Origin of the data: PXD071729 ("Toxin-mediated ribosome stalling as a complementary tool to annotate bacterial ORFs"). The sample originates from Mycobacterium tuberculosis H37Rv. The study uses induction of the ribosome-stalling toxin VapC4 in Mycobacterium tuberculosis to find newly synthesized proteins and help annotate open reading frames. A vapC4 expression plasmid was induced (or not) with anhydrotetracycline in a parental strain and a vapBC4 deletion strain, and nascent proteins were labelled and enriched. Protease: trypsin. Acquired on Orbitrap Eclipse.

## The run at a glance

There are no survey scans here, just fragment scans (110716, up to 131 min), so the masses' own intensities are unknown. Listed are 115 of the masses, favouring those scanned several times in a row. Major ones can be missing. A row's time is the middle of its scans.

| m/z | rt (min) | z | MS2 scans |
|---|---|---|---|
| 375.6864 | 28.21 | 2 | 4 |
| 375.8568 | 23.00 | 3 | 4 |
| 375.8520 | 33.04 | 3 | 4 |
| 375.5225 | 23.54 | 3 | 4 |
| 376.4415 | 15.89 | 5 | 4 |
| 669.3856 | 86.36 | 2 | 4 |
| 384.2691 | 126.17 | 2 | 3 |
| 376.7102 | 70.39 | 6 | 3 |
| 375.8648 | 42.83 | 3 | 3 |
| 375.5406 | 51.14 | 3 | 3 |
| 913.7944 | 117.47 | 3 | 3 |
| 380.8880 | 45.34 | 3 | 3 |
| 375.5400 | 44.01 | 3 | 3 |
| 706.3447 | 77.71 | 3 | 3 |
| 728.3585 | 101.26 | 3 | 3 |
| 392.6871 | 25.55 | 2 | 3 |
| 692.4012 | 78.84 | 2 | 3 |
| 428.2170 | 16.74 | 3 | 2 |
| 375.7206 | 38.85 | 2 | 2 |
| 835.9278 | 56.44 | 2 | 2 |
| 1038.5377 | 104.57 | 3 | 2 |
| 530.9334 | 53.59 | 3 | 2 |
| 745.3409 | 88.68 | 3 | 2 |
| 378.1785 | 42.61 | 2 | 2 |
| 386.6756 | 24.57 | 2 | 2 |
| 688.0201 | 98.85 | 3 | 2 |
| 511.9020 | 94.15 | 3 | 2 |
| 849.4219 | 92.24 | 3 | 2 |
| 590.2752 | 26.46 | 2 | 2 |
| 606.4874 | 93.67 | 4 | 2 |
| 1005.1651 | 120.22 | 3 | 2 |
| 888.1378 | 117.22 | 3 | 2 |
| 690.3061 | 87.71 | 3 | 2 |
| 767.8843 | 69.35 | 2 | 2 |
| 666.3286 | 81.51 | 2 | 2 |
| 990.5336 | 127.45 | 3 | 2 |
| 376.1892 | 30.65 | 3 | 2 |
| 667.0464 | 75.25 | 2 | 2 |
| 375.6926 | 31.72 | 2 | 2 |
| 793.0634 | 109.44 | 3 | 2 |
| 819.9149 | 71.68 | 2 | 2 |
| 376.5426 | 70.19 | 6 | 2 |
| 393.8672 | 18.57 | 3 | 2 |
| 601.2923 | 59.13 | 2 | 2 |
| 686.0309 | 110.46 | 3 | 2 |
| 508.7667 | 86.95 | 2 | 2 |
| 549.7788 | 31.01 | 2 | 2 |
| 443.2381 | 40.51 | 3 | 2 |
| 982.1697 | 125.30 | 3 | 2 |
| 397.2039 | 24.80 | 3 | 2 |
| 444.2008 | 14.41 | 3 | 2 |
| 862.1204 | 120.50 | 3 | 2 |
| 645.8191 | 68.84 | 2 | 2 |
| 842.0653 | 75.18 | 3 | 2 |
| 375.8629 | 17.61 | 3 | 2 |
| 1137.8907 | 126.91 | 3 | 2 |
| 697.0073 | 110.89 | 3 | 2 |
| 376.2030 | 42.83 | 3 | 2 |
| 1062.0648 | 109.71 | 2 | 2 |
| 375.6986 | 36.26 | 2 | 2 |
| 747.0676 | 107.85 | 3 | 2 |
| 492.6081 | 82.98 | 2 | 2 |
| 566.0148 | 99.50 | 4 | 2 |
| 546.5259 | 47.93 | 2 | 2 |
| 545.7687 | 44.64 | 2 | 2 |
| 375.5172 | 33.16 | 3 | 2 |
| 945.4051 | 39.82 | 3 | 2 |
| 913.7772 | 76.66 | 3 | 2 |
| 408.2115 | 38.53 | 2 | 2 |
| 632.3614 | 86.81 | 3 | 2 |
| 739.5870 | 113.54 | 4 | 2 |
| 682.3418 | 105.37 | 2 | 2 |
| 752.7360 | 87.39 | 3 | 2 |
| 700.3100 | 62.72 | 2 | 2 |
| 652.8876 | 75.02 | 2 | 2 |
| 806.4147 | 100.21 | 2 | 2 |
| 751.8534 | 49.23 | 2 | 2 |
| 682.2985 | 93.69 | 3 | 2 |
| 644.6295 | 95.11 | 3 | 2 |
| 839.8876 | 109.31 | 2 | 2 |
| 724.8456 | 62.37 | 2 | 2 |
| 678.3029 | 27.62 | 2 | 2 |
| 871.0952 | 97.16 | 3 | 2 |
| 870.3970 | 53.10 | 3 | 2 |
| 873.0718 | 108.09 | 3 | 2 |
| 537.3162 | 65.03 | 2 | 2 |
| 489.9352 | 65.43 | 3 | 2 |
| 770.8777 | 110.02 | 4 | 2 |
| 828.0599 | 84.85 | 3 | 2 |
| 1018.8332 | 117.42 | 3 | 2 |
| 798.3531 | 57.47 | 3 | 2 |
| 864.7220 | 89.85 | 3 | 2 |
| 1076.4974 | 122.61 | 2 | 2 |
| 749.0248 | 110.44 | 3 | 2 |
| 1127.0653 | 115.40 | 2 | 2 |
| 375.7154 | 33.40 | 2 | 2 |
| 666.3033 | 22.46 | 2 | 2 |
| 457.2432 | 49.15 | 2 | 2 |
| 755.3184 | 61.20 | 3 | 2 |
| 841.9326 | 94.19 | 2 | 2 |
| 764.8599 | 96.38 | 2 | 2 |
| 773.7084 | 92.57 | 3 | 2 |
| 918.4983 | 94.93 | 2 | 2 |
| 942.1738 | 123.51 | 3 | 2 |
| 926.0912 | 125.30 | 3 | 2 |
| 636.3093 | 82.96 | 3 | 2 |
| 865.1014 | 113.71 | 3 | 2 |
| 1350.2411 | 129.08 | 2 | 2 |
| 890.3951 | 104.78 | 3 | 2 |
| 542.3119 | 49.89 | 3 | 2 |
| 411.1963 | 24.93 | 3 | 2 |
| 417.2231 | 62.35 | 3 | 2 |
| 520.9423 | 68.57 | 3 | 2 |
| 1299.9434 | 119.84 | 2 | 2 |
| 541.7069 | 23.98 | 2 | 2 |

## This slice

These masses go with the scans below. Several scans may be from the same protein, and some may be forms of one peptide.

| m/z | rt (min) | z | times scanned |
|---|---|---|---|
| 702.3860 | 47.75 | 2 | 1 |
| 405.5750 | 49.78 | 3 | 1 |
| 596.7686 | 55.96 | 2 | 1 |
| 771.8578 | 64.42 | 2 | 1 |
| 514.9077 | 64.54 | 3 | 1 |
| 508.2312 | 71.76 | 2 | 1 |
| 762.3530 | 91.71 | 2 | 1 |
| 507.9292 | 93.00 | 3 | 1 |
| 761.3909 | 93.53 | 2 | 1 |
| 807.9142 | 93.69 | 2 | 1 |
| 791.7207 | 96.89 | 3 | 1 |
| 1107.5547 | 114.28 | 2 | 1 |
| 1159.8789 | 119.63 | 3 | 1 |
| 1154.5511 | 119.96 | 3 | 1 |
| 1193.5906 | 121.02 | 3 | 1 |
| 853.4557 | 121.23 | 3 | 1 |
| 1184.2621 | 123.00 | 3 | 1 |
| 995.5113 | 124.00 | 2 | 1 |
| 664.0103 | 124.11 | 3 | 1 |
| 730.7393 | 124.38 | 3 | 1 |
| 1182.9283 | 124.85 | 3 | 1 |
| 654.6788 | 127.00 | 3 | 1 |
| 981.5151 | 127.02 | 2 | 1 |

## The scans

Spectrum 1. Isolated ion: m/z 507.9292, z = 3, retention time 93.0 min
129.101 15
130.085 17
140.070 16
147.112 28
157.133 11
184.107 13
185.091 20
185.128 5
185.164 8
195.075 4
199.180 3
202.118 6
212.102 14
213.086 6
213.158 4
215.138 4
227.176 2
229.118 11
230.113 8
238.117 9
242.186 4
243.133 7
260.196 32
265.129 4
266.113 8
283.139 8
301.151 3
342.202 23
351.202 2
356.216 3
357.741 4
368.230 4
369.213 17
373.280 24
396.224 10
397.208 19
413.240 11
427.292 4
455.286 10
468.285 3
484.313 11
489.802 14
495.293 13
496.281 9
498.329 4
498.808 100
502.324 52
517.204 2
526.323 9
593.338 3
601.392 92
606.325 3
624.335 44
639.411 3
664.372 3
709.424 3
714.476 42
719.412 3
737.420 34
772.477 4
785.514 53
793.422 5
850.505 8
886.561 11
Fragment annotation:
593.338 y5
664.372 y6 +A
793.422 y7 +E
397.208 y7 2+
517.204 b4
Best hit: LC[Carbamidomethyl]DQLVEAGTFIR
P(correct): 90%
Protein: Phosphoenolpyruvate carboxykinase [GTP] (pckG, P9WIH3)
Probable co-eluting peptide: QTALVELLK (2+), giving y1 147.112, b2 230.113, y2 260.196, b3 301.151, y3 373.280, y4 502.324, y5 601.392, y6 714.476, y7 785.514

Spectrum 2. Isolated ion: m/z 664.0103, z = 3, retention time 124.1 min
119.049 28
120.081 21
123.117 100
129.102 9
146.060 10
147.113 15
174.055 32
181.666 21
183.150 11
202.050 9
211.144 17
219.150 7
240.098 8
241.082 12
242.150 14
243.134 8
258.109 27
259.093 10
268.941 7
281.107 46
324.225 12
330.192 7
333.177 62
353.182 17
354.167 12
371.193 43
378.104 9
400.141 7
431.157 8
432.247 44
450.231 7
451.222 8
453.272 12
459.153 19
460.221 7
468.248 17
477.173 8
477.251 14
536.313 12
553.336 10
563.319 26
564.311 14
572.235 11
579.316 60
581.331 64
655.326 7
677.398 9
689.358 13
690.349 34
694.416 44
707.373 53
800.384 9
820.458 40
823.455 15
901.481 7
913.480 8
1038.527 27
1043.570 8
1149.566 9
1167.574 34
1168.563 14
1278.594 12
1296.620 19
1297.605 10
Fragment annotation:
147.113 y1 +K
333.177 y3 +GE
432.247 y4 +V
579.316 y5 +F
707.373 y6 +Q
820.458 y7 +L
1038.527 y8 +W[Dioxidation]
1167.574 y9 +E
1296.620 y10 +E
258.109 b2 +QE
371.193 b3 +L
468.248 b4 +P
581.331 b5 +L
694.416 b6 +I
823.455 b7 +E
129.102 y1-H2O
689.358 y6-H2O
690.349 y6-NH3
1149.566 y9-H2O
1278.594 y10-H2O
240.098 b2-H2O
241.082 b2-NH3
353.182 b3-H2O
354.167 b3-NH3
450.231 b4-H2O
451.222 b4-NH3
563.319 b5-H2O
553.336 a5
183.150 internal LP-CO
211.144 internal LP
242.150 internal LQ
243.134 internal EL
259.093 internal EE
453.272 internal ELPL
460.221 internal W[Dioxidation]LQ
800.384 internal PLIEEW[Dioxidation]
120.081 immonium F
Best hit: QELPLIEEW[Dioxidation]LQFVGEK
P(correct): 90%
Protein: Phosphoenolpyruvate carboxykinase [GTP] (pckG, P9WIH3)

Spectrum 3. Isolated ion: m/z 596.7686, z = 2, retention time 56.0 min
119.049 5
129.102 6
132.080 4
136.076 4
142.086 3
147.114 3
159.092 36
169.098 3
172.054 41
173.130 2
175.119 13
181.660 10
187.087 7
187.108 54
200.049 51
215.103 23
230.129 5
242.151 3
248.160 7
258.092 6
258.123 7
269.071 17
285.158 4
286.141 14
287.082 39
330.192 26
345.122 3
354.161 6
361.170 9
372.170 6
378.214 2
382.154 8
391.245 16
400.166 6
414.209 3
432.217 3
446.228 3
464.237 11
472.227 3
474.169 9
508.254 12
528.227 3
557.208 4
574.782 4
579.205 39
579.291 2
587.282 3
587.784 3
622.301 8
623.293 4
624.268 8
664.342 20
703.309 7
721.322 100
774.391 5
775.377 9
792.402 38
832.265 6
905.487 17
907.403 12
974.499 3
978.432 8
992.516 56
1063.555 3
Fragment annotation:
147.114 y1 +K
248.160 y2 +T
464.237 y4 +SE
624.268 y5 +C[Carbamidomethyl]
721.322 y6 +P
907.403 y7 +W
978.432 y8 +A
215.103 b2 +DV
286.141 b3 +A
129.102 y1-H2O
446.228 y4-H2O
703.309 y6-H2O
187.108 a2
345.122 internal PC[Carbamidomethyl]S
474.169 internal PC[Carbamidomethyl]SE
159.092 immonium W
Best hit: DVAWPC[Carbamidomethyl]SETK
P(correct): 99%
Protein: Phosphoenolpyruvate carboxykinase [GTP] (pckG, P9WIH3)

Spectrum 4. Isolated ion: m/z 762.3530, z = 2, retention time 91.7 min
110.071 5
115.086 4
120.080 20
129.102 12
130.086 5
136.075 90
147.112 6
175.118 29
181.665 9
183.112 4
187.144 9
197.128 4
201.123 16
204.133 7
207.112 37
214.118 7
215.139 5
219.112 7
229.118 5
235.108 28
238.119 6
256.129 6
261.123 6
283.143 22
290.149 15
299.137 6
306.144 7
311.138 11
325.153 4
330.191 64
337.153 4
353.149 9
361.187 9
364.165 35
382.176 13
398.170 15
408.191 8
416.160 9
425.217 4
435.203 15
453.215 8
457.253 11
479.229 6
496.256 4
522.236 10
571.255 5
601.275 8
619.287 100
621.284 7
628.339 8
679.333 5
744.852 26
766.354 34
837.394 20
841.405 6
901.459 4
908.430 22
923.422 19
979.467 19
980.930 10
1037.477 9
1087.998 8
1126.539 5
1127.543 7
Fragment annotation:
147.112 y1 +K
204.133 y2 +G
364.165 y3 +C[Carbamidomethyl]
435.203 y4 +A
522.236 y5 +S
619.287 y6 +P
766.354 y7 +F
837.394 y8 +A
908.430 y9 +A
979.467 y10 +A
1126.539 y11 +F
235.108 b2 +AY
398.170 b3 +Y
129.102 y1-H2O
130.086 y1-NH3
601.275 y6-H2O
207.112 a2
214.118 internal AAA
219.112 internal FA
238.119 internal PSA-H2O
256.129 internal PSA
283.143 internal YF-CO
290.149 internal FAA
311.138 internal YF
361.187 internal FAAA
382.176 internal YFA
416.160 internal PSAC[Carbamidomethyl]
453.215 internal YFAA
120.080 immonium F
136.075 immonium Y
Best hit: AYYFAAAFPSAC[Carbamidomethyl]GK
P(correct): 99%
Protein: Phosphoenolpyruvate carboxykinase [GTP] (pckG, P9WIH3)

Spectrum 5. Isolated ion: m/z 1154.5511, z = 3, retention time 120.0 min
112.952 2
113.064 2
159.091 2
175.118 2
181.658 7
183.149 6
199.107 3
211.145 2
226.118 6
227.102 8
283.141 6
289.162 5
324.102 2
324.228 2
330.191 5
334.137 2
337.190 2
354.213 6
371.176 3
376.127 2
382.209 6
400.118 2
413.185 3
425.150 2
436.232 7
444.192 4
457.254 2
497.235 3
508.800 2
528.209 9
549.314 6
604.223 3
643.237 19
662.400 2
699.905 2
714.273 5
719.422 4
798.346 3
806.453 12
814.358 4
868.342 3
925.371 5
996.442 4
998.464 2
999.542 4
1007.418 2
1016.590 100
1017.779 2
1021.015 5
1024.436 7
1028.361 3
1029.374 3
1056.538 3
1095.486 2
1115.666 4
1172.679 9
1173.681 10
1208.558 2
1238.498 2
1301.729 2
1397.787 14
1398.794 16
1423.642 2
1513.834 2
Fragment annotation:
175.118 y1 +R
289.162 y3 +GG
436.232 y4 +F
549.314 y5 +L
662.400 y6 +I
719.422 y7 +G
806.453 y8 +S
1016.590 y10 +PI
508.800 y10 2+
1115.666 y11 +V
1172.679 y12 +G
1397.787 y14 +PQ
324.102 b2 +YC[Carbamidomethyl]
425.150 b3 +T
868.342 b7
1028.361 b8 +C[Carbamidomethyl]
1238.498 b10 +PI
183.149 internal PI-CO
199.107 internal TP
211.145 internal PI
226.118 internal PQ
227.102 internal PE
283.141 internal PQG
324.228 internal PIL
371.176 internal C[Carbamidomethyl]PI
376.127 internal SQC[Carbamidomethyl]
382.209 internal PQGV
413.185 internal PEW
444.192 internal PMSQ
528.209 internal PEWD
604.223 internal PMSQC[Carbamidomethyl]
643.237 internal PEWDD
159.091 immonium W
1029.374 b8 13C
1173.681 y12 13C
1398.794 y14 13C
Best hit: YC[Carbamidomethyl]TPMSQC[Carbamidomethyl]PILAPEWDDPQGVPISGILFGGR
P(correct): 99%
Protein: Phosphoenolpyruvate carboxykinase [GTP] (pckG, P9WIH3)

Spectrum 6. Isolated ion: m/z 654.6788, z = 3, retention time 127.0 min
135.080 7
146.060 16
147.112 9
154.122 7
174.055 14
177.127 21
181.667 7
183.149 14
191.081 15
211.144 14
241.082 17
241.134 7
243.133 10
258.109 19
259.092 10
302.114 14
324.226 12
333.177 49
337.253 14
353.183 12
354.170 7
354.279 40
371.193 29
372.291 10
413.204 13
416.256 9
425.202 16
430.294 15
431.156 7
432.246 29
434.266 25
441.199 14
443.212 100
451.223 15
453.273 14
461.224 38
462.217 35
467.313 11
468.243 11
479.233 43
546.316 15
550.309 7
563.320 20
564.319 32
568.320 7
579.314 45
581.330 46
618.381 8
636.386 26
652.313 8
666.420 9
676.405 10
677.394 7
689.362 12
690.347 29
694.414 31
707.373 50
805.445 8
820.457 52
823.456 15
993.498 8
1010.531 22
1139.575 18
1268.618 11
Relative to scan 2, the neutral mass is about 27.99 Da lighter. Shared peaks include that scan's b6, b7, y1, y3, y4, y5, y6 and y7. Shifted by that mass: that scan's y8 to 1010.531, y9 to 1139.575, y10 to 1268.618.
Fragment annotation:
147.112 y1 +K
333.177 y3 +GE
432.246 y4 +V
579.314 y5 +F
707.373 y6 +Q
820.457 y7 +L
1010.531 y8 +W[Trp->Kynurenin]
1139.575 y9 +E
1268.618 y10 +E
258.109 b2 +QE
371.193 b3 +L
468.243 b4 +P
581.330 b5 +L
694.414 b6 +I
823.456 b7 +E
689.362 y6-H2O
690.347 y6-NH3
993.498 y8-NH3
241.082 b2-NH3
353.183 b3-H2O
354.170 b3-NH3
451.223 b4-NH3
563.320 b5-H2O
676.405 b6-H2O
677.394 b6-NH3
805.445 b7-H2O
666.420 a6
183.149 internal LP-CO
211.144 internal LP
243.133 internal EL
259.092 internal EE
324.226 internal LPL
453.273 internal ELPL
Best hit: QELPLIEEW[Trp->Kynurenin]LQFVGEK
P(correct): 90%
Protein: Phosphoenolpyruvate carboxykinase [GTP] (pckG, P9WIH3)

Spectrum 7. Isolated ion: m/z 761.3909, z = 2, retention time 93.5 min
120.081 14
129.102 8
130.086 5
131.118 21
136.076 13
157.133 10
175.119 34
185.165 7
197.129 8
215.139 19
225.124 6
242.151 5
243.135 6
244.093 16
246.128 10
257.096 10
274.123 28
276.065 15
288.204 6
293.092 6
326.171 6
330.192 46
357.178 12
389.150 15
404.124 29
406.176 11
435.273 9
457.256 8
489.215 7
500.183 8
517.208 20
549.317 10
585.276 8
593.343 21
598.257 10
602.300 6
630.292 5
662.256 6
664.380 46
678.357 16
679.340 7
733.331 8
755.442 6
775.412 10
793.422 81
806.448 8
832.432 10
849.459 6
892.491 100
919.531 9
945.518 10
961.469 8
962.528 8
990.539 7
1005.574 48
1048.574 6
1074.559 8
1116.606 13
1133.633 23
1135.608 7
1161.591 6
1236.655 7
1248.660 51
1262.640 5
Same neutral mass as scan 1, at another charge. Shared peaks include scan 1's b4, y5, y6 and y7.
Fragment annotation:
175.119 y1 +R
288.204 y2 +I
435.273 y3 +F
593.343 y5 +GT
664.380 y6 +A
793.422 y7 +E
892.491 y8 +V
1005.574 y9 +L
1133.633 y10 +Q
1248.660 y11 +D
274.123 b2 +LC[Carbamidomethyl]
389.150 b3 +D
517.208 b4 +Q
630.292 b5 +L
775.412 y7-H2O
1116.606 y10-NH3
500.183 b4-NH3
246.128 a2
489.215 a4
602.300 a5
242.151 internal QL
244.093 internal DQ
276.065 internal C[Carbamidomethyl]D
357.178 internal DQL
404.124 internal C[Carbamidomethyl]DQ
120.081 immonium F
Best hit: LC[Carbamidomethyl]DQLVEAGTFIR
P(correct): 99%
Protein: Phosphoenolpyruvate carboxykinase [GTP] (pckG, P9WIH3)

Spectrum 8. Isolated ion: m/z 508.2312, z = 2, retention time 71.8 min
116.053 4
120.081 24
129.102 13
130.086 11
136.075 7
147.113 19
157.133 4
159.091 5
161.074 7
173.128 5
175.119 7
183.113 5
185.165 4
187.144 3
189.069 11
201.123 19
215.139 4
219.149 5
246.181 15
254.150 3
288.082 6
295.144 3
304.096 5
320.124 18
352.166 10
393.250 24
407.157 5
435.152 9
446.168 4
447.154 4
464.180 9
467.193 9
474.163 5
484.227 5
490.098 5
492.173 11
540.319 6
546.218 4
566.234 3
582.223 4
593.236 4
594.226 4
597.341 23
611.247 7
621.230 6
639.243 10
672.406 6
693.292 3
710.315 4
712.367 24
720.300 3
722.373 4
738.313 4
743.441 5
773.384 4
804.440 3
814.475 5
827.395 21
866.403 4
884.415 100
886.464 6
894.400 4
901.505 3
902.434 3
Fragment annotation:
147.113 y1 +K
246.181 y2 +V
393.250 y3 +F
540.319 y4 +F
597.341 y5 +G
712.367 y6 +D
827.395 y7 +D
884.415 y8 +G
189.069 b2 +MG
304.096 b3 +D
129.102 y1-H2O
130.086 y1-NH3
866.403 y8-H2O
161.074 a2
288.082 internal GDD
295.144 internal FF
320.124 internal DGF
352.166 internal GFF
435.152 internal DDGF
467.193 internal DGFF
120.081 immonium F
Best hit: MGDDGFFVK
P(correct): 99%
Protein: Phosphoenolpyruvate carboxykinase [GTP] (pckG, P9WIH3)

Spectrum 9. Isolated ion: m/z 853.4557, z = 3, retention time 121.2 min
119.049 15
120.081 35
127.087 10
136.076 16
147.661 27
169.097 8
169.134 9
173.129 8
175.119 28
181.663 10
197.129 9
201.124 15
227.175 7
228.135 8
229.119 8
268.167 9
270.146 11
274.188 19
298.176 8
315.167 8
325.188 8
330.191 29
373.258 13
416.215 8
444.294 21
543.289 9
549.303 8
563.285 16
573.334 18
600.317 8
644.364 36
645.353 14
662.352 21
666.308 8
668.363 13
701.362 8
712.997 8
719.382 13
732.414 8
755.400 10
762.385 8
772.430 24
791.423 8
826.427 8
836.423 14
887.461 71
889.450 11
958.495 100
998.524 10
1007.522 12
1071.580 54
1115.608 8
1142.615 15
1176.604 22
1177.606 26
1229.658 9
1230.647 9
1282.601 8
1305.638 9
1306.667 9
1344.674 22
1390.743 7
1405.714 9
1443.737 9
Fragment annotation:
175.119 y1 +R
274.188 y2 +V
373.258 y3 +V
444.294 y4 +A
573.334 y5 +E
644.364 y6 +A
772.430 y7 +Q
887.461 y8 +D
958.495 y9 +A
1071.580 y10 +L
1142.615 y11 +A
1229.658 y12 +S
1344.674 y13 +D
1443.737 y14 +V
416.215 b4
563.285 b5 +F
662.352 b6 +V
719.382 b7 +G
1115.608 b11
755.400 y7-NH3
270.146 b3-H2O
701.362 b7-H2O
173.129 internal LS-CO
201.124 internal LS
228.135 internal VQ
268.167 internal GPL
298.176 internal PLS
315.167 internal SVQ
120.081 immonium F
Best hit: TSVQFVGPLSVVDSALADQAEAVVR
P(correct): 99%
Protein: Oxygen sensor histidine kinase response regulator DevS/DosS (devS, P9WGK3)

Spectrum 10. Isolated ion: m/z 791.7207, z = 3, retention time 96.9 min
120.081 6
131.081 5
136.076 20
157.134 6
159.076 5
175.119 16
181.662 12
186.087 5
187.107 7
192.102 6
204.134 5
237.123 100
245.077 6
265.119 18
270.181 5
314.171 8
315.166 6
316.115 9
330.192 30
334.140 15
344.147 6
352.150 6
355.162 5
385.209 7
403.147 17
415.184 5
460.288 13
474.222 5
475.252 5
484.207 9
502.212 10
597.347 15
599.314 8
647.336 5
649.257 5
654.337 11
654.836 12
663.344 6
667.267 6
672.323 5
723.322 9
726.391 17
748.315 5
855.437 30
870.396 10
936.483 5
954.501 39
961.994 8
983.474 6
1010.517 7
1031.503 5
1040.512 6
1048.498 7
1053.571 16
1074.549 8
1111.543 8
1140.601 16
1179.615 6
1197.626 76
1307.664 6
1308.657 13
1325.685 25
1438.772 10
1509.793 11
Fragment annotation:
204.134 y2 +GK
475.252 y5 +AAE
647.336 y7 +TA
1048.498 y11
723.322 b6
870.396 b7 +F
983.474 b8 +I
1040.512 b9 +G
1111.543 b10 +A
1325.685 b12 +TL
663.344 b12 2+
187.107 y2-NH3
315.166 y3-H2O
1307.664 b12-H2O
1308.657 b12-NH3
654.337 b12-H2O 2+
654.836 b12-NH3 2+
120.081 immonium F
Best hit: DWQHGVFIGATLGSEQTAAAEGK
P(correct): 90%
Protein: Phosphoenolpyruvate carboxykinase [GTP] (pckG, P9WIH3)
Probable co-eluting peptide: TYSAEDVVALQGSVVEEHTLAR (3+), giving y1 175.119, b2 265.119, b3 352.150, y4 460.288, y5 597.347, y6 726.391, y7 855.437, y8 954.501, y9 1053.571, y10 1140.601, y11 1197.626, y13 1438.772

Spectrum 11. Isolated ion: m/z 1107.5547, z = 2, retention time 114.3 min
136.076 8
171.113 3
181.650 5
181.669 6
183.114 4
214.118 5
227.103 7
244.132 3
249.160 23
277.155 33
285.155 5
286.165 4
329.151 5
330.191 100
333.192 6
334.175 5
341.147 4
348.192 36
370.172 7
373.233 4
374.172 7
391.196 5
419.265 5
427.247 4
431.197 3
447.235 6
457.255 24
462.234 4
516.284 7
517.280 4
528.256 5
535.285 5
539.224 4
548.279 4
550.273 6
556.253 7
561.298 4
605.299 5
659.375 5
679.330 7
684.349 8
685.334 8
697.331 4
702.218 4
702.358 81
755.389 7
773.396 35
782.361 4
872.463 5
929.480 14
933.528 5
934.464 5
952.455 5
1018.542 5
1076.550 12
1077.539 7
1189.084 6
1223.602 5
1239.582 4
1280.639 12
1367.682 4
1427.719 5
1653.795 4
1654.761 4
Fragment annotation:
333.192 y2 +WK
447.235 y3 +N
548.279 y4 +T
605.299 y5 +G
702.358 y6 +P
773.396 y7 +A
872.463 y8 +V
929.480 y9 +G
1076.550 y10 +F
1223.602 y11 +F
1280.639 y12 +G
1427.719 y13 +F
1653.795 y15 +PE
277.155 b2 +LY
348.192 b3 +A
561.298 b5 +VN
934.464 b8 +PEF
684.349 y6-H2O
685.334 y6-NH3
755.389 y7-H2O
249.160 a2
171.113 internal AV
214.118 internal VN
227.103 internal PE
285.155 internal AVN
334.175 internal YAV
341.147 internal NPE
370.172 internal PGTN
374.172 internal PEF
556.253 internal PGTNW
136.076 immonium Y
Best hit: LYAVNPEFGFFGVAPGTNWK
P(correct): 99%
Protein: Phosphoenolpyruvate carboxykinase [GTP] (pckG, P9WIH3)

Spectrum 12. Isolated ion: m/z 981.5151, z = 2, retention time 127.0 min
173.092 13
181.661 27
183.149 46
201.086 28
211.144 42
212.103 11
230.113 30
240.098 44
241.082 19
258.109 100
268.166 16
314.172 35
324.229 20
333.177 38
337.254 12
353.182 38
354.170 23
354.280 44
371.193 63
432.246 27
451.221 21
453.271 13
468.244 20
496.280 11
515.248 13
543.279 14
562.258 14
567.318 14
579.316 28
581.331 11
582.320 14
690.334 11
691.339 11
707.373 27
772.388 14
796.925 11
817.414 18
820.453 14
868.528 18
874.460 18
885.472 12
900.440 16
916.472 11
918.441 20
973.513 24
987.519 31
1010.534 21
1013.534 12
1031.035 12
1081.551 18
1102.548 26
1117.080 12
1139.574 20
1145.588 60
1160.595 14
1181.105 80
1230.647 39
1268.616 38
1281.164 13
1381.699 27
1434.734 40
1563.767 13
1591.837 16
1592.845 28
The same neutral mass as scan 6, at another charge and at about the same time. Recurring here: scan 6's y3, y4, y5, y6, y7, y8, y9 and y10.
Fragment annotation:
333.177 y3 +GEK
432.246 y4 +V
579.316 y5 +F
707.373 y6 +Q
820.453 y7 +L
1010.534 y8 +W[Trp->Kynurenin]
1139.574 y9 +E
1268.616 y10 +E
1381.699 y11 +I
1591.837 y13 +PL
258.109 b2 +QE
371.193 b3 +L
468.244 b4 +P
581.331 b5 +L
240.098 b2-H2O
241.082 b2-NH3
353.182 b3-H2O
354.170 b3-NH3
451.221 b4-NH3
230.113 a2
324.229 internal LPL
453.271 internal ELPL
772.388 internal PLIEEW[Trp->Kynurenin]
1592.845 y13 13C
Best hit: QELPLIEEW[Trp->Kynurenin]LQFVGEK
P(correct): 90%
Protein: Phosphoenolpyruvate carboxykinase [GTP] (pckG, P9WIH3)

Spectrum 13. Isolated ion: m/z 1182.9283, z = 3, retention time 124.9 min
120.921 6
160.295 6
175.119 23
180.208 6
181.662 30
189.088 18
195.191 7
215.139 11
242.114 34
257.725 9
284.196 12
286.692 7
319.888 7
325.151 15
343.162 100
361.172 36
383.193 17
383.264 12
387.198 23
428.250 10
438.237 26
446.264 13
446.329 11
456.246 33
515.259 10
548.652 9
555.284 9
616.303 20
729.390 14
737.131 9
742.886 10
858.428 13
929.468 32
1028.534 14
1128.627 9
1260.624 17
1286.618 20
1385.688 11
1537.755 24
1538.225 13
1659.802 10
Fragment annotation:
175.119 y1 +R
387.198 y3 +PD
515.259 y4 +Q
616.303 y5 +T
729.390 y6 +L
858.428 y7 +E
929.468 y8 +A
1286.618 y11 +EEV
1385.688 y12 +V
189.088 b2 +TS
361.172 b4 +AT
1028.534 b11
242.114 b3-H2O
343.162 b4-H2O
456.246 b5-H2O
215.139 internal TI
284.196 internal GLL
383.193 internal PGLD
Best hit: TSATIPGLDTAPTNHQGLLSWVEEVAELTQPDR
P(correct): 90%
Protein: Phosphoenolpyruvate carboxykinase [GTP] (pckG, P9WIH3)

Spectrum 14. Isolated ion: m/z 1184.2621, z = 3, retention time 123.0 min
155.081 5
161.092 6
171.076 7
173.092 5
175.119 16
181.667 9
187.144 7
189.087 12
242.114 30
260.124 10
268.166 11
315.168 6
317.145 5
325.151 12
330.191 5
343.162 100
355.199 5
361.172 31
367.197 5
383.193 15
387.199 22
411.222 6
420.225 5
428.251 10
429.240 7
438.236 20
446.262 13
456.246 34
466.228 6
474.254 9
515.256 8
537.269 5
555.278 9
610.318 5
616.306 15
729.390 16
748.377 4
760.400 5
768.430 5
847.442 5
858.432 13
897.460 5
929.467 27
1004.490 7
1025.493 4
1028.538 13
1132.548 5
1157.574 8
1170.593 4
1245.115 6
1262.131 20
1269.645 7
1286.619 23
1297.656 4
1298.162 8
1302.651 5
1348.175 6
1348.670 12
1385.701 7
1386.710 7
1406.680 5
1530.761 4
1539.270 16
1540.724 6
Against scan 13, this peptide measures about 4.00 Da heavier. The peaks in common include that scan's y3, y4, y5, y6, y7, y8, y11 and y12.
Fragment annotation:
175.119 y1 +R
387.199 y3 +PD
515.256 y4 +Q
616.306 y5 +T
729.390 y6 +L
858.432 y7 +E
929.467 y8 +A
1157.574 y10 +EV
1286.619 y11 +E
1385.701 y12 +V
1297.656 y23 2+
1348.175 y24 2+ +T
1539.270 y28 2+
189.087 b2 +TS
260.124 b3 +A
361.172 b4 +T
474.254 b5 +I
1028.538 b11
1262.131 b24 2+
1530.761 y28-NH3 2+
171.076 b2-H2O
242.114 b3-H2O
343.162 b4-H2O
456.246 b5-H2O
610.318 b7-H2O
1302.651 b25-H2O 2+
161.092 a2
446.262 a5
155.081 internal PG
173.092 internal AT
268.166 internal IPG
383.193 internal PGLD
555.278 internal PGLDTA
1298.162 y23 2+ 13C
1348.670 y24 2+ 13C
1386.710 y12 13C
Best hit: TSATIPGLDTAPTNHQGLLSW[Trp->Kynurenin]VEEVAELTQPDR
P(correct): 75%
Close rivals: anything else [25%]
Protein: Phosphoenolpyruvate carboxykinase [GTP] (pckG, P9WIH3), if the peptide is right

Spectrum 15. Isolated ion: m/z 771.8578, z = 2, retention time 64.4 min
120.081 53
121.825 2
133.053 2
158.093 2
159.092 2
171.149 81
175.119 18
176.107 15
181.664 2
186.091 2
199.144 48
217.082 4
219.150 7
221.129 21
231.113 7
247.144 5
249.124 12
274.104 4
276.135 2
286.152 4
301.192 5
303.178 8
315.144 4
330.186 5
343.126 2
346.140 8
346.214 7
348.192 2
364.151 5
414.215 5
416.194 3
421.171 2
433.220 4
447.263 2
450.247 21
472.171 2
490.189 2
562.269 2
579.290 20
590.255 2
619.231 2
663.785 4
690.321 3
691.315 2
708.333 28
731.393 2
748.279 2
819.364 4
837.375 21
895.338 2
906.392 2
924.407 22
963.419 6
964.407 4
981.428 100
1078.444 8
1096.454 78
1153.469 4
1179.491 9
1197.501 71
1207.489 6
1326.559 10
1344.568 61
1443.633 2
Fragment annotation:
175.119 y1 +R
303.178 y2 +Q
450.247 y3 +F
579.290 y4 +E
708.333 y5 +E
837.375 y6 +E
924.407 y7 +S
981.428 y8 +G
1096.454 y9 +D
1197.501 y10 +T
1344.568 y11 +F
1443.633 y12 +V
199.144 b2 +VV
346.214 b3 +F
447.263 b4 +T
158.093 y1-NH3
286.152 y2-NH3
433.220 y3-NH3
562.269 y4-NH3
690.321 y5-H2O
819.364 y6-H2O
906.392 y7-H2O
963.419 y8-H2O
1078.444 y9-H2O
1179.491 y10-H2O
590.255 y10-H2O 2+
1326.559 y11-H2O
663.785 y11-H2O 2+
171.149 a2
217.082 internal TD
219.150 internal VF-CO
221.129 internal FT-CO
231.113 internal FT-H2O
247.144 internal VF
249.124 internal FT
274.104 internal TDG
276.135 internal FQ
346.140 internal FTD-H2O
348.192 internal VFT
364.151 internal FTD
421.171 internal FTDG
120.081 immonium F
Best hit: VVFTDGSEEEFQR
P(correct): 99%
Protein: Phosphoenolpyruvate carboxykinase [GTP] (pckG, P9WIH3)

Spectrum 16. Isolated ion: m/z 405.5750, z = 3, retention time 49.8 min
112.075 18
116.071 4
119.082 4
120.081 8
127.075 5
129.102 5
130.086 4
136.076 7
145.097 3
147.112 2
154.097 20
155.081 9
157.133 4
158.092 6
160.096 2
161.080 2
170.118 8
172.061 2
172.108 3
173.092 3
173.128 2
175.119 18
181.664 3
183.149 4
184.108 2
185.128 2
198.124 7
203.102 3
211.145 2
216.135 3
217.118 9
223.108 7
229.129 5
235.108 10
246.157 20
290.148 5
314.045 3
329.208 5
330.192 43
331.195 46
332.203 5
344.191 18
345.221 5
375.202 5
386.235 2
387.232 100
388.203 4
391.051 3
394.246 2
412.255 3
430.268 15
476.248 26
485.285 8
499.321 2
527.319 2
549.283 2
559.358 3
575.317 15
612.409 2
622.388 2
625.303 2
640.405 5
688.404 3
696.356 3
Fragment annotation:
175.119 y1 +R
246.157 y2 +A
375.202 y3 +E
476.248 y4 +T
575.317 y5 +V
688.404 y6 +L
331.195 b3 +KTT
430.268 b4 +V
527.319 b5 +P
640.405 b6 +L
485.285 b9 2+ +VTE
158.092 y1-NH3
229.129 y2-NH3
412.255 b4-H2O
622.388 b6-H2O
612.409 a6
Best hit: KTTVPLVTEAR
P(correct): 99%
Protein: Phosphoenolpyruvate carboxykinase [GTP] (pckG, P9WIH3)

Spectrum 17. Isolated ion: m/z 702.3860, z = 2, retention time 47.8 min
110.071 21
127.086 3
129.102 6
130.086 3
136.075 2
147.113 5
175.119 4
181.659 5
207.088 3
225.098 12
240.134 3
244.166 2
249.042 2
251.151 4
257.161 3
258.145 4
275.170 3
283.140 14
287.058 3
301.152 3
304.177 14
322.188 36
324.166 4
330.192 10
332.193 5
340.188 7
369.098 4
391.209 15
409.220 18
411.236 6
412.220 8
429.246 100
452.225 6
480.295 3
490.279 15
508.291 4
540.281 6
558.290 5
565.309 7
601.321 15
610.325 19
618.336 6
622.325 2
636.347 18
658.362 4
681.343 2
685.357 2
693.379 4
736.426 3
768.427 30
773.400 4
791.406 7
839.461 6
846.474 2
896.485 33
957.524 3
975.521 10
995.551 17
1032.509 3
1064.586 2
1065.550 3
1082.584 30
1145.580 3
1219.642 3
Fragment annotation:
147.113 y1 +K
275.170 y2 +Q
332.193 y3 +G
429.246 y4 +P
558.290 y5 +E
768.427 y7 +PL
839.461 y8 +A
896.485 y9 +G
995.551 y10 +V
1082.584 y11 +S
1219.642 y12 +H
610.325 y12 2+
322.188 b3 +ALH
409.220 b4 +S
508.291 b5 +V
565.309 b6 +G
636.347 b7 +A
846.474 b9 +PL
975.521 b10 +E
129.102 y1-H2O
130.086 y1-NH3
257.161 y2-H2O
258.145 y2-NH3
411.236 y4-H2O
412.220 y4-NH3
540.281 y5-H2O
1065.550 y11-NH3
601.321 y12-H2O 2+
304.177 b3-H2O
391.209 b4-H2O
490.279 b5-H2O
618.336 b7-H2O
957.524 b10-H2O
480.295 a5
693.379 parent-H2O 2+
207.088 internal HS-H2O
225.098 internal HS
251.151 internal LH
283.140 internal PGQ
324.166 internal HSV
340.188 internal PLE
110.071 immonium H
Best hit: ALHSVGAPLEPGQK
P(correct): 99%
Protein: Phosphoenolpyruvate carboxykinase [GTP] (pckG, P9WIH3)

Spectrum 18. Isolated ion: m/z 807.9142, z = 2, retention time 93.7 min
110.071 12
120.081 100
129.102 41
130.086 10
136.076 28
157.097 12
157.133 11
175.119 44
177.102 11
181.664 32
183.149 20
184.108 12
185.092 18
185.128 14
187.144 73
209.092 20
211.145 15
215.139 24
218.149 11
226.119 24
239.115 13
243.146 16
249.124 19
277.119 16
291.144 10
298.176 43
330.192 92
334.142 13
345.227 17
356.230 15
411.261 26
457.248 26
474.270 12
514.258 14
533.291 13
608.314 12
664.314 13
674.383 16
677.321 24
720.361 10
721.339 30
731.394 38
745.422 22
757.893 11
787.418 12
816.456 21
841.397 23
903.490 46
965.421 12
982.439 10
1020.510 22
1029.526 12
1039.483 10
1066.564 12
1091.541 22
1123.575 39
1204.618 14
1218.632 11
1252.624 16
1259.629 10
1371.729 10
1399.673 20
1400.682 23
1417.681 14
Fragment annotation: nothing assigned
Best hit: not identified
Part of the spectrum fits: TIFEGYSAASIEGIR (2+), giving y1 175.119, b2 215.139, y3 345.227, y4 474.270, y6 674.383, y7 745.422, y8 816.456, y9 903.490, y11 1123.575, y12 1252.624

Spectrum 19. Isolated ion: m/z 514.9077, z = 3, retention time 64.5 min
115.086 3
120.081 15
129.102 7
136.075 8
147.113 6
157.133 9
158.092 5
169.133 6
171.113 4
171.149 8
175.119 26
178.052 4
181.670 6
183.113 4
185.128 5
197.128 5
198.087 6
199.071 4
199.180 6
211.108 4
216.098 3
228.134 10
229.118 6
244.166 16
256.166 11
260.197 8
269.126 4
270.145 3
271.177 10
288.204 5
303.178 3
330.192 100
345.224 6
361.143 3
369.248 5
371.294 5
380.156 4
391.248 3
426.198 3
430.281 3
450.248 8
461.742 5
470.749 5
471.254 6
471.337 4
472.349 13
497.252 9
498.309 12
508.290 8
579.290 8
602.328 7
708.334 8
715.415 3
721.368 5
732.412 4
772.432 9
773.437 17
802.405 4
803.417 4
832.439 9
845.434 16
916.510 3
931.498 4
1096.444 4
The same neutral mass as scan 15, at another charge and at about the same time. Shared peaks include that scan's y1, y2, y3, y4, y5 and y9.
Fragment annotation:
175.119 y1 +R
303.178 y2 +Q
450.248 y3 +F
579.290 y4 +E
708.334 y5 +E
1096.444 y9
158.092 y1-NH3
171.149 a2
120.081 immonium F
Best hit: VVFTDGSEEEFQR
P(correct): 99%
Protein: Phosphoenolpyruvate carboxykinase [GTP] (pckG, P9WIH3)
Probable co-eluting peptide: AAIGLGDGVVR (2+), giving b3 256.166, y4 430.281, y6 602.328, y7 715.415, y8 772.432

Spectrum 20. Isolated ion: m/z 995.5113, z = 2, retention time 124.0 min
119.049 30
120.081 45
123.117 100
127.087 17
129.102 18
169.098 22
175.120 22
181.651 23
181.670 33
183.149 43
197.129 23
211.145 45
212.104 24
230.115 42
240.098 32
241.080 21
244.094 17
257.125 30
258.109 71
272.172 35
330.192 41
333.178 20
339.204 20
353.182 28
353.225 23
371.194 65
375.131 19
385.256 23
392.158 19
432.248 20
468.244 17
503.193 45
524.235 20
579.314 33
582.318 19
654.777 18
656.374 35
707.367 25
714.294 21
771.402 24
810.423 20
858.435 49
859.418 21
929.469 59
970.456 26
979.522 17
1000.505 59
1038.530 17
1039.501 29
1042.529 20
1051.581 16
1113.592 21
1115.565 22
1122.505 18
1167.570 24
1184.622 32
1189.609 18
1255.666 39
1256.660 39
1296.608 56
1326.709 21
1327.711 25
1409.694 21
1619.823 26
Same neutral mass as scan 2, in a different charge state and at about the same time. The peaks in common include that scan's b4, y3, y4, y5, y6, y8, y9 and y10.
Fragment annotation:
333.178 y3 +GEK
432.248 y4 +V
579.314 y5 +F
707.367 y6 +Q
1038.530 y8 +W[Dioxidation]L
1167.570 y9 +E
1296.608 y10 +E
1409.694 y11 +I
1619.823 y13 +PL
810.423 y13 2+
258.109 b2 +QE
371.194 b3 +L
468.244 b4 +P
129.102 y1-H2O
858.435 y14-NH3 2+
240.098 b2-H2O
241.080 b2-NH3
353.182 b3-H2O
230.115 a2
582.318 internal PLIEE
120.081 immonium F
Best hit: QELPLIEEW[Dioxidation]LQFVGEK
P(correct): 90%
Protein: Phosphoenolpyruvate carboxykinase [GTP] (pckG, P9WIH3)

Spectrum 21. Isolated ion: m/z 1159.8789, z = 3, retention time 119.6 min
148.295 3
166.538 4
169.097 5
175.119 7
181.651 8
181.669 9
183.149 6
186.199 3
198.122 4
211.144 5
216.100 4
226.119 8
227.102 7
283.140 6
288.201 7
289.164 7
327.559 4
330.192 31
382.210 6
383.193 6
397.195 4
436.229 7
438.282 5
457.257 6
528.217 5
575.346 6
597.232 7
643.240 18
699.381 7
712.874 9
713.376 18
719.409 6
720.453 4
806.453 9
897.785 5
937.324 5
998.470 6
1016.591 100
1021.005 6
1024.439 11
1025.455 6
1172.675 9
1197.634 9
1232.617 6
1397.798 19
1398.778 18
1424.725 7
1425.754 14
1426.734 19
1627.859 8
Compared with scan 5, this peptide measures about 15.98 Da heavier. The peaks in common include that scan's y1, y3, y4, y7, y8, y10, y12 and y14.
Fragment annotation:
175.119 y1 +R
289.164 y3 +GG
436.229 y4 +F
719.409 y7 +GIL
806.453 y8 +S
1016.591 y10 +PI
1172.675 y12 +GV
1397.798 y14 +PQ
1627.859 y16 +DD
283.140 internal PQG
382.210 internal PQGV
643.240 internal PEWDD
Best hit: YC[Carbamidomethyl]TPM[Oxidation]SQC[Carbamidomethyl]PILAPEWDDPQGVPISGILFGGR
P(correct): 90%
Protein: Phosphoenolpyruvate carboxykinase [GTP] (pckG, P9WIH3)

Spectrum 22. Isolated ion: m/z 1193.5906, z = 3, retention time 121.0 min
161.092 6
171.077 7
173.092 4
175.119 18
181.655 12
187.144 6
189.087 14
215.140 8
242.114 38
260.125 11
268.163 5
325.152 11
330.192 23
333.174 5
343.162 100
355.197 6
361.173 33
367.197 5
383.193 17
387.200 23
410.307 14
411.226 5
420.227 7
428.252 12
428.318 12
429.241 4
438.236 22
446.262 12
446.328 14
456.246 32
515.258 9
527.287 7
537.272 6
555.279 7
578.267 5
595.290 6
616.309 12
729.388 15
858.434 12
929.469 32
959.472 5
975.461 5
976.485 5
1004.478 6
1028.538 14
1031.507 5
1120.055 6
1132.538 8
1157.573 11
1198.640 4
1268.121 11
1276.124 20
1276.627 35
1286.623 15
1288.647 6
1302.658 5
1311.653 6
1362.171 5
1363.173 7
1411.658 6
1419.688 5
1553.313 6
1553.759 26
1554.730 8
Against scan 13, this peptide measures about 31.99 Da heavier. Recurring here: that scan's y1, y3, y4, y5, y6, y7, y8 and y11.
Fragment annotation:
175.119 y1 +R
387.200 y3 +PD
515.258 y4 +Q
616.309 y5 +T
729.388 y6 +L
858.434 y7 +E
929.469 y8 +A
1157.573 y10 +EV
1286.623 y11 +E
1120.055 y19 2+
1311.653 y23 2+
1362.171 y24 2+ +T
1419.688 y25 2+ +D
189.087 b2 +TS
260.125 b3 +A
361.173 b4 +T
1028.538 b11
1276.124 b24 2+
171.077 b2-H2O
242.114 b3-H2O
343.162 b4-H2O
456.246 b5-H2O
161.092 a2
173.092 internal AT
187.144 internal TI-CO
215.140 internal TI
383.193 internal PGLD
555.279 internal PGLDTA
578.267 internal PTNHQ
1276.627 b24 2+ 13C
Best hit: TSATIPGLDTAPTNHQGLLSW[Dioxidation]VEEVAELTQPDR
P(correct): 80%
Close rivals: anything else [20%]
Protein: Phosphoenolpyruvate carboxykinase [GTP] (pckG, P9WIH3), if the peptide is right

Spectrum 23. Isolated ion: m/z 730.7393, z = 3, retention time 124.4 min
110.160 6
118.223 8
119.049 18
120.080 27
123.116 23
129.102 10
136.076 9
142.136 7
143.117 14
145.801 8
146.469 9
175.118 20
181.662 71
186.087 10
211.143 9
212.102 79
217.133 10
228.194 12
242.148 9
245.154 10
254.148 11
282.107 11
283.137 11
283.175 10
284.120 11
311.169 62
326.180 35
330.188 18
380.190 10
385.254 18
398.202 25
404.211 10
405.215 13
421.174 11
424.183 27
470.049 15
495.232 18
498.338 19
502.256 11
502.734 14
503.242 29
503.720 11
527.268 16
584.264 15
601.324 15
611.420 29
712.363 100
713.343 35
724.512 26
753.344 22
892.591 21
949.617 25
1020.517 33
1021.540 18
Fragment annotation:
175.118 y1 +R
385.254 y3 +PL
498.338 y4 +L
611.420 y5 +L
724.512 y6 +L
892.591 y8 +PA
949.617 y9 +G
Best hit: VDLEGLDELADAGPALLLPLR
P(correct): 90%
Protein: Oxygen sensor histidine kinase response regulator DevS/DosS (devS, P9WGK3)

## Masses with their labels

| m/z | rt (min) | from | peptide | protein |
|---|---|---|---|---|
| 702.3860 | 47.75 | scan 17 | ALHSVGAPLEPGQK | pckG |
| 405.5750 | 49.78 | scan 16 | KTTVPLVTEAR | pckG |
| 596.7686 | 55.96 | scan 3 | DVAWPC[Carbamidomethyl]SETK | pckG |
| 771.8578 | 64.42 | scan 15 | VVFTDGSEEEFQR | pckG |
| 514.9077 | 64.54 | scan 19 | VVFTDGSEEEFQR | pckG |
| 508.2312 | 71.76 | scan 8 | MGDDGFFVK | pckG |
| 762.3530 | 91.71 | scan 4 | AYYFAAAFPSAC[Carbamidomethyl]GK | pckG |
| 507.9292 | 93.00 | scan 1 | LC[Carbamidomethyl]DQLVEAGTFIR | pckG |
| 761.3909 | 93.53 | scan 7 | LC[Carbamidomethyl]DQLVEAGTFIR | pckG |
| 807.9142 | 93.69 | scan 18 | no label | - |
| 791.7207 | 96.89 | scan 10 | DWQHGVFIGATLGSEQTAAAEGK | pckG |
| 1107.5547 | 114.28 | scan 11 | LYAVNPEFGFFGVAPGTNWK | pckG |
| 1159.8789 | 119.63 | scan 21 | YC[Carbamidomethyl]TPM[Oxidation]SQC[Carbamidomethyl]PILAPEWDDPQGVPISGILFGGR | pckG |
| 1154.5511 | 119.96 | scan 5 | YC[Carbamidomethyl]TPMSQC[Carbamidomethyl]PILAPEWDDPQGVPISGILFGGR | pckG |
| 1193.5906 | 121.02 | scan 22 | TSATIPGLDTAPTNHQGLLSW[Dioxidation]VEEVAELTQPDR (uncertain) | pckG, if the peptide is right |
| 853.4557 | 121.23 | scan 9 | TSVQFVGPLSVVDSALADQAEAVVR | devS |
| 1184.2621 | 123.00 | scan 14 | TSATIPGLDTAPTNHQGLLSW[Trp->Kynurenin]VEEVAELTQPDR (uncertain) | pckG, if the peptide is right |
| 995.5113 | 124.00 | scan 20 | QELPLIEEW[Dioxidation]LQFVGEK | pckG |
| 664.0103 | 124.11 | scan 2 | QELPLIEEW[Dioxidation]LQFVGEK | pckG |
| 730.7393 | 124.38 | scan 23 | VDLEGLDELADAGPALLLPLR | devS |
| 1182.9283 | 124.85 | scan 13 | TSATIPGLDTAPTNHQGLLSWVEEVAELTQPDR | pckG |
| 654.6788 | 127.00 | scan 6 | QELPLIEEW[Trp->Kynurenin]LQFVGEK | pckG |
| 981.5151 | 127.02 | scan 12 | QELPLIEEW[Trp->Kynurenin]LQFVGEK | pckG |

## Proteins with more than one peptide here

- Scans 1, 2, 3, 4, 5, 6, 7, 8, 10, 11, 12, 13, 15, 16, 17, 19, 20 and 21: 12 peptides of Phosphoenolpyruvate carboxykinase [GTP] (pckG, P9WIH3). These scans cover residues 2-60, 170-202, 262-275, 308-327, 390-420, 422-455 and 574-589 of its 606 residues. Scans 14 and 22 may belong here too.
- Scans 9 and 23: 2 peptides of Oxygen sensor histidine kinase response regulator DevS/DosS (devS, P9WGK3). These scans cover residues 310-330 and 474-498 of its 578 residues.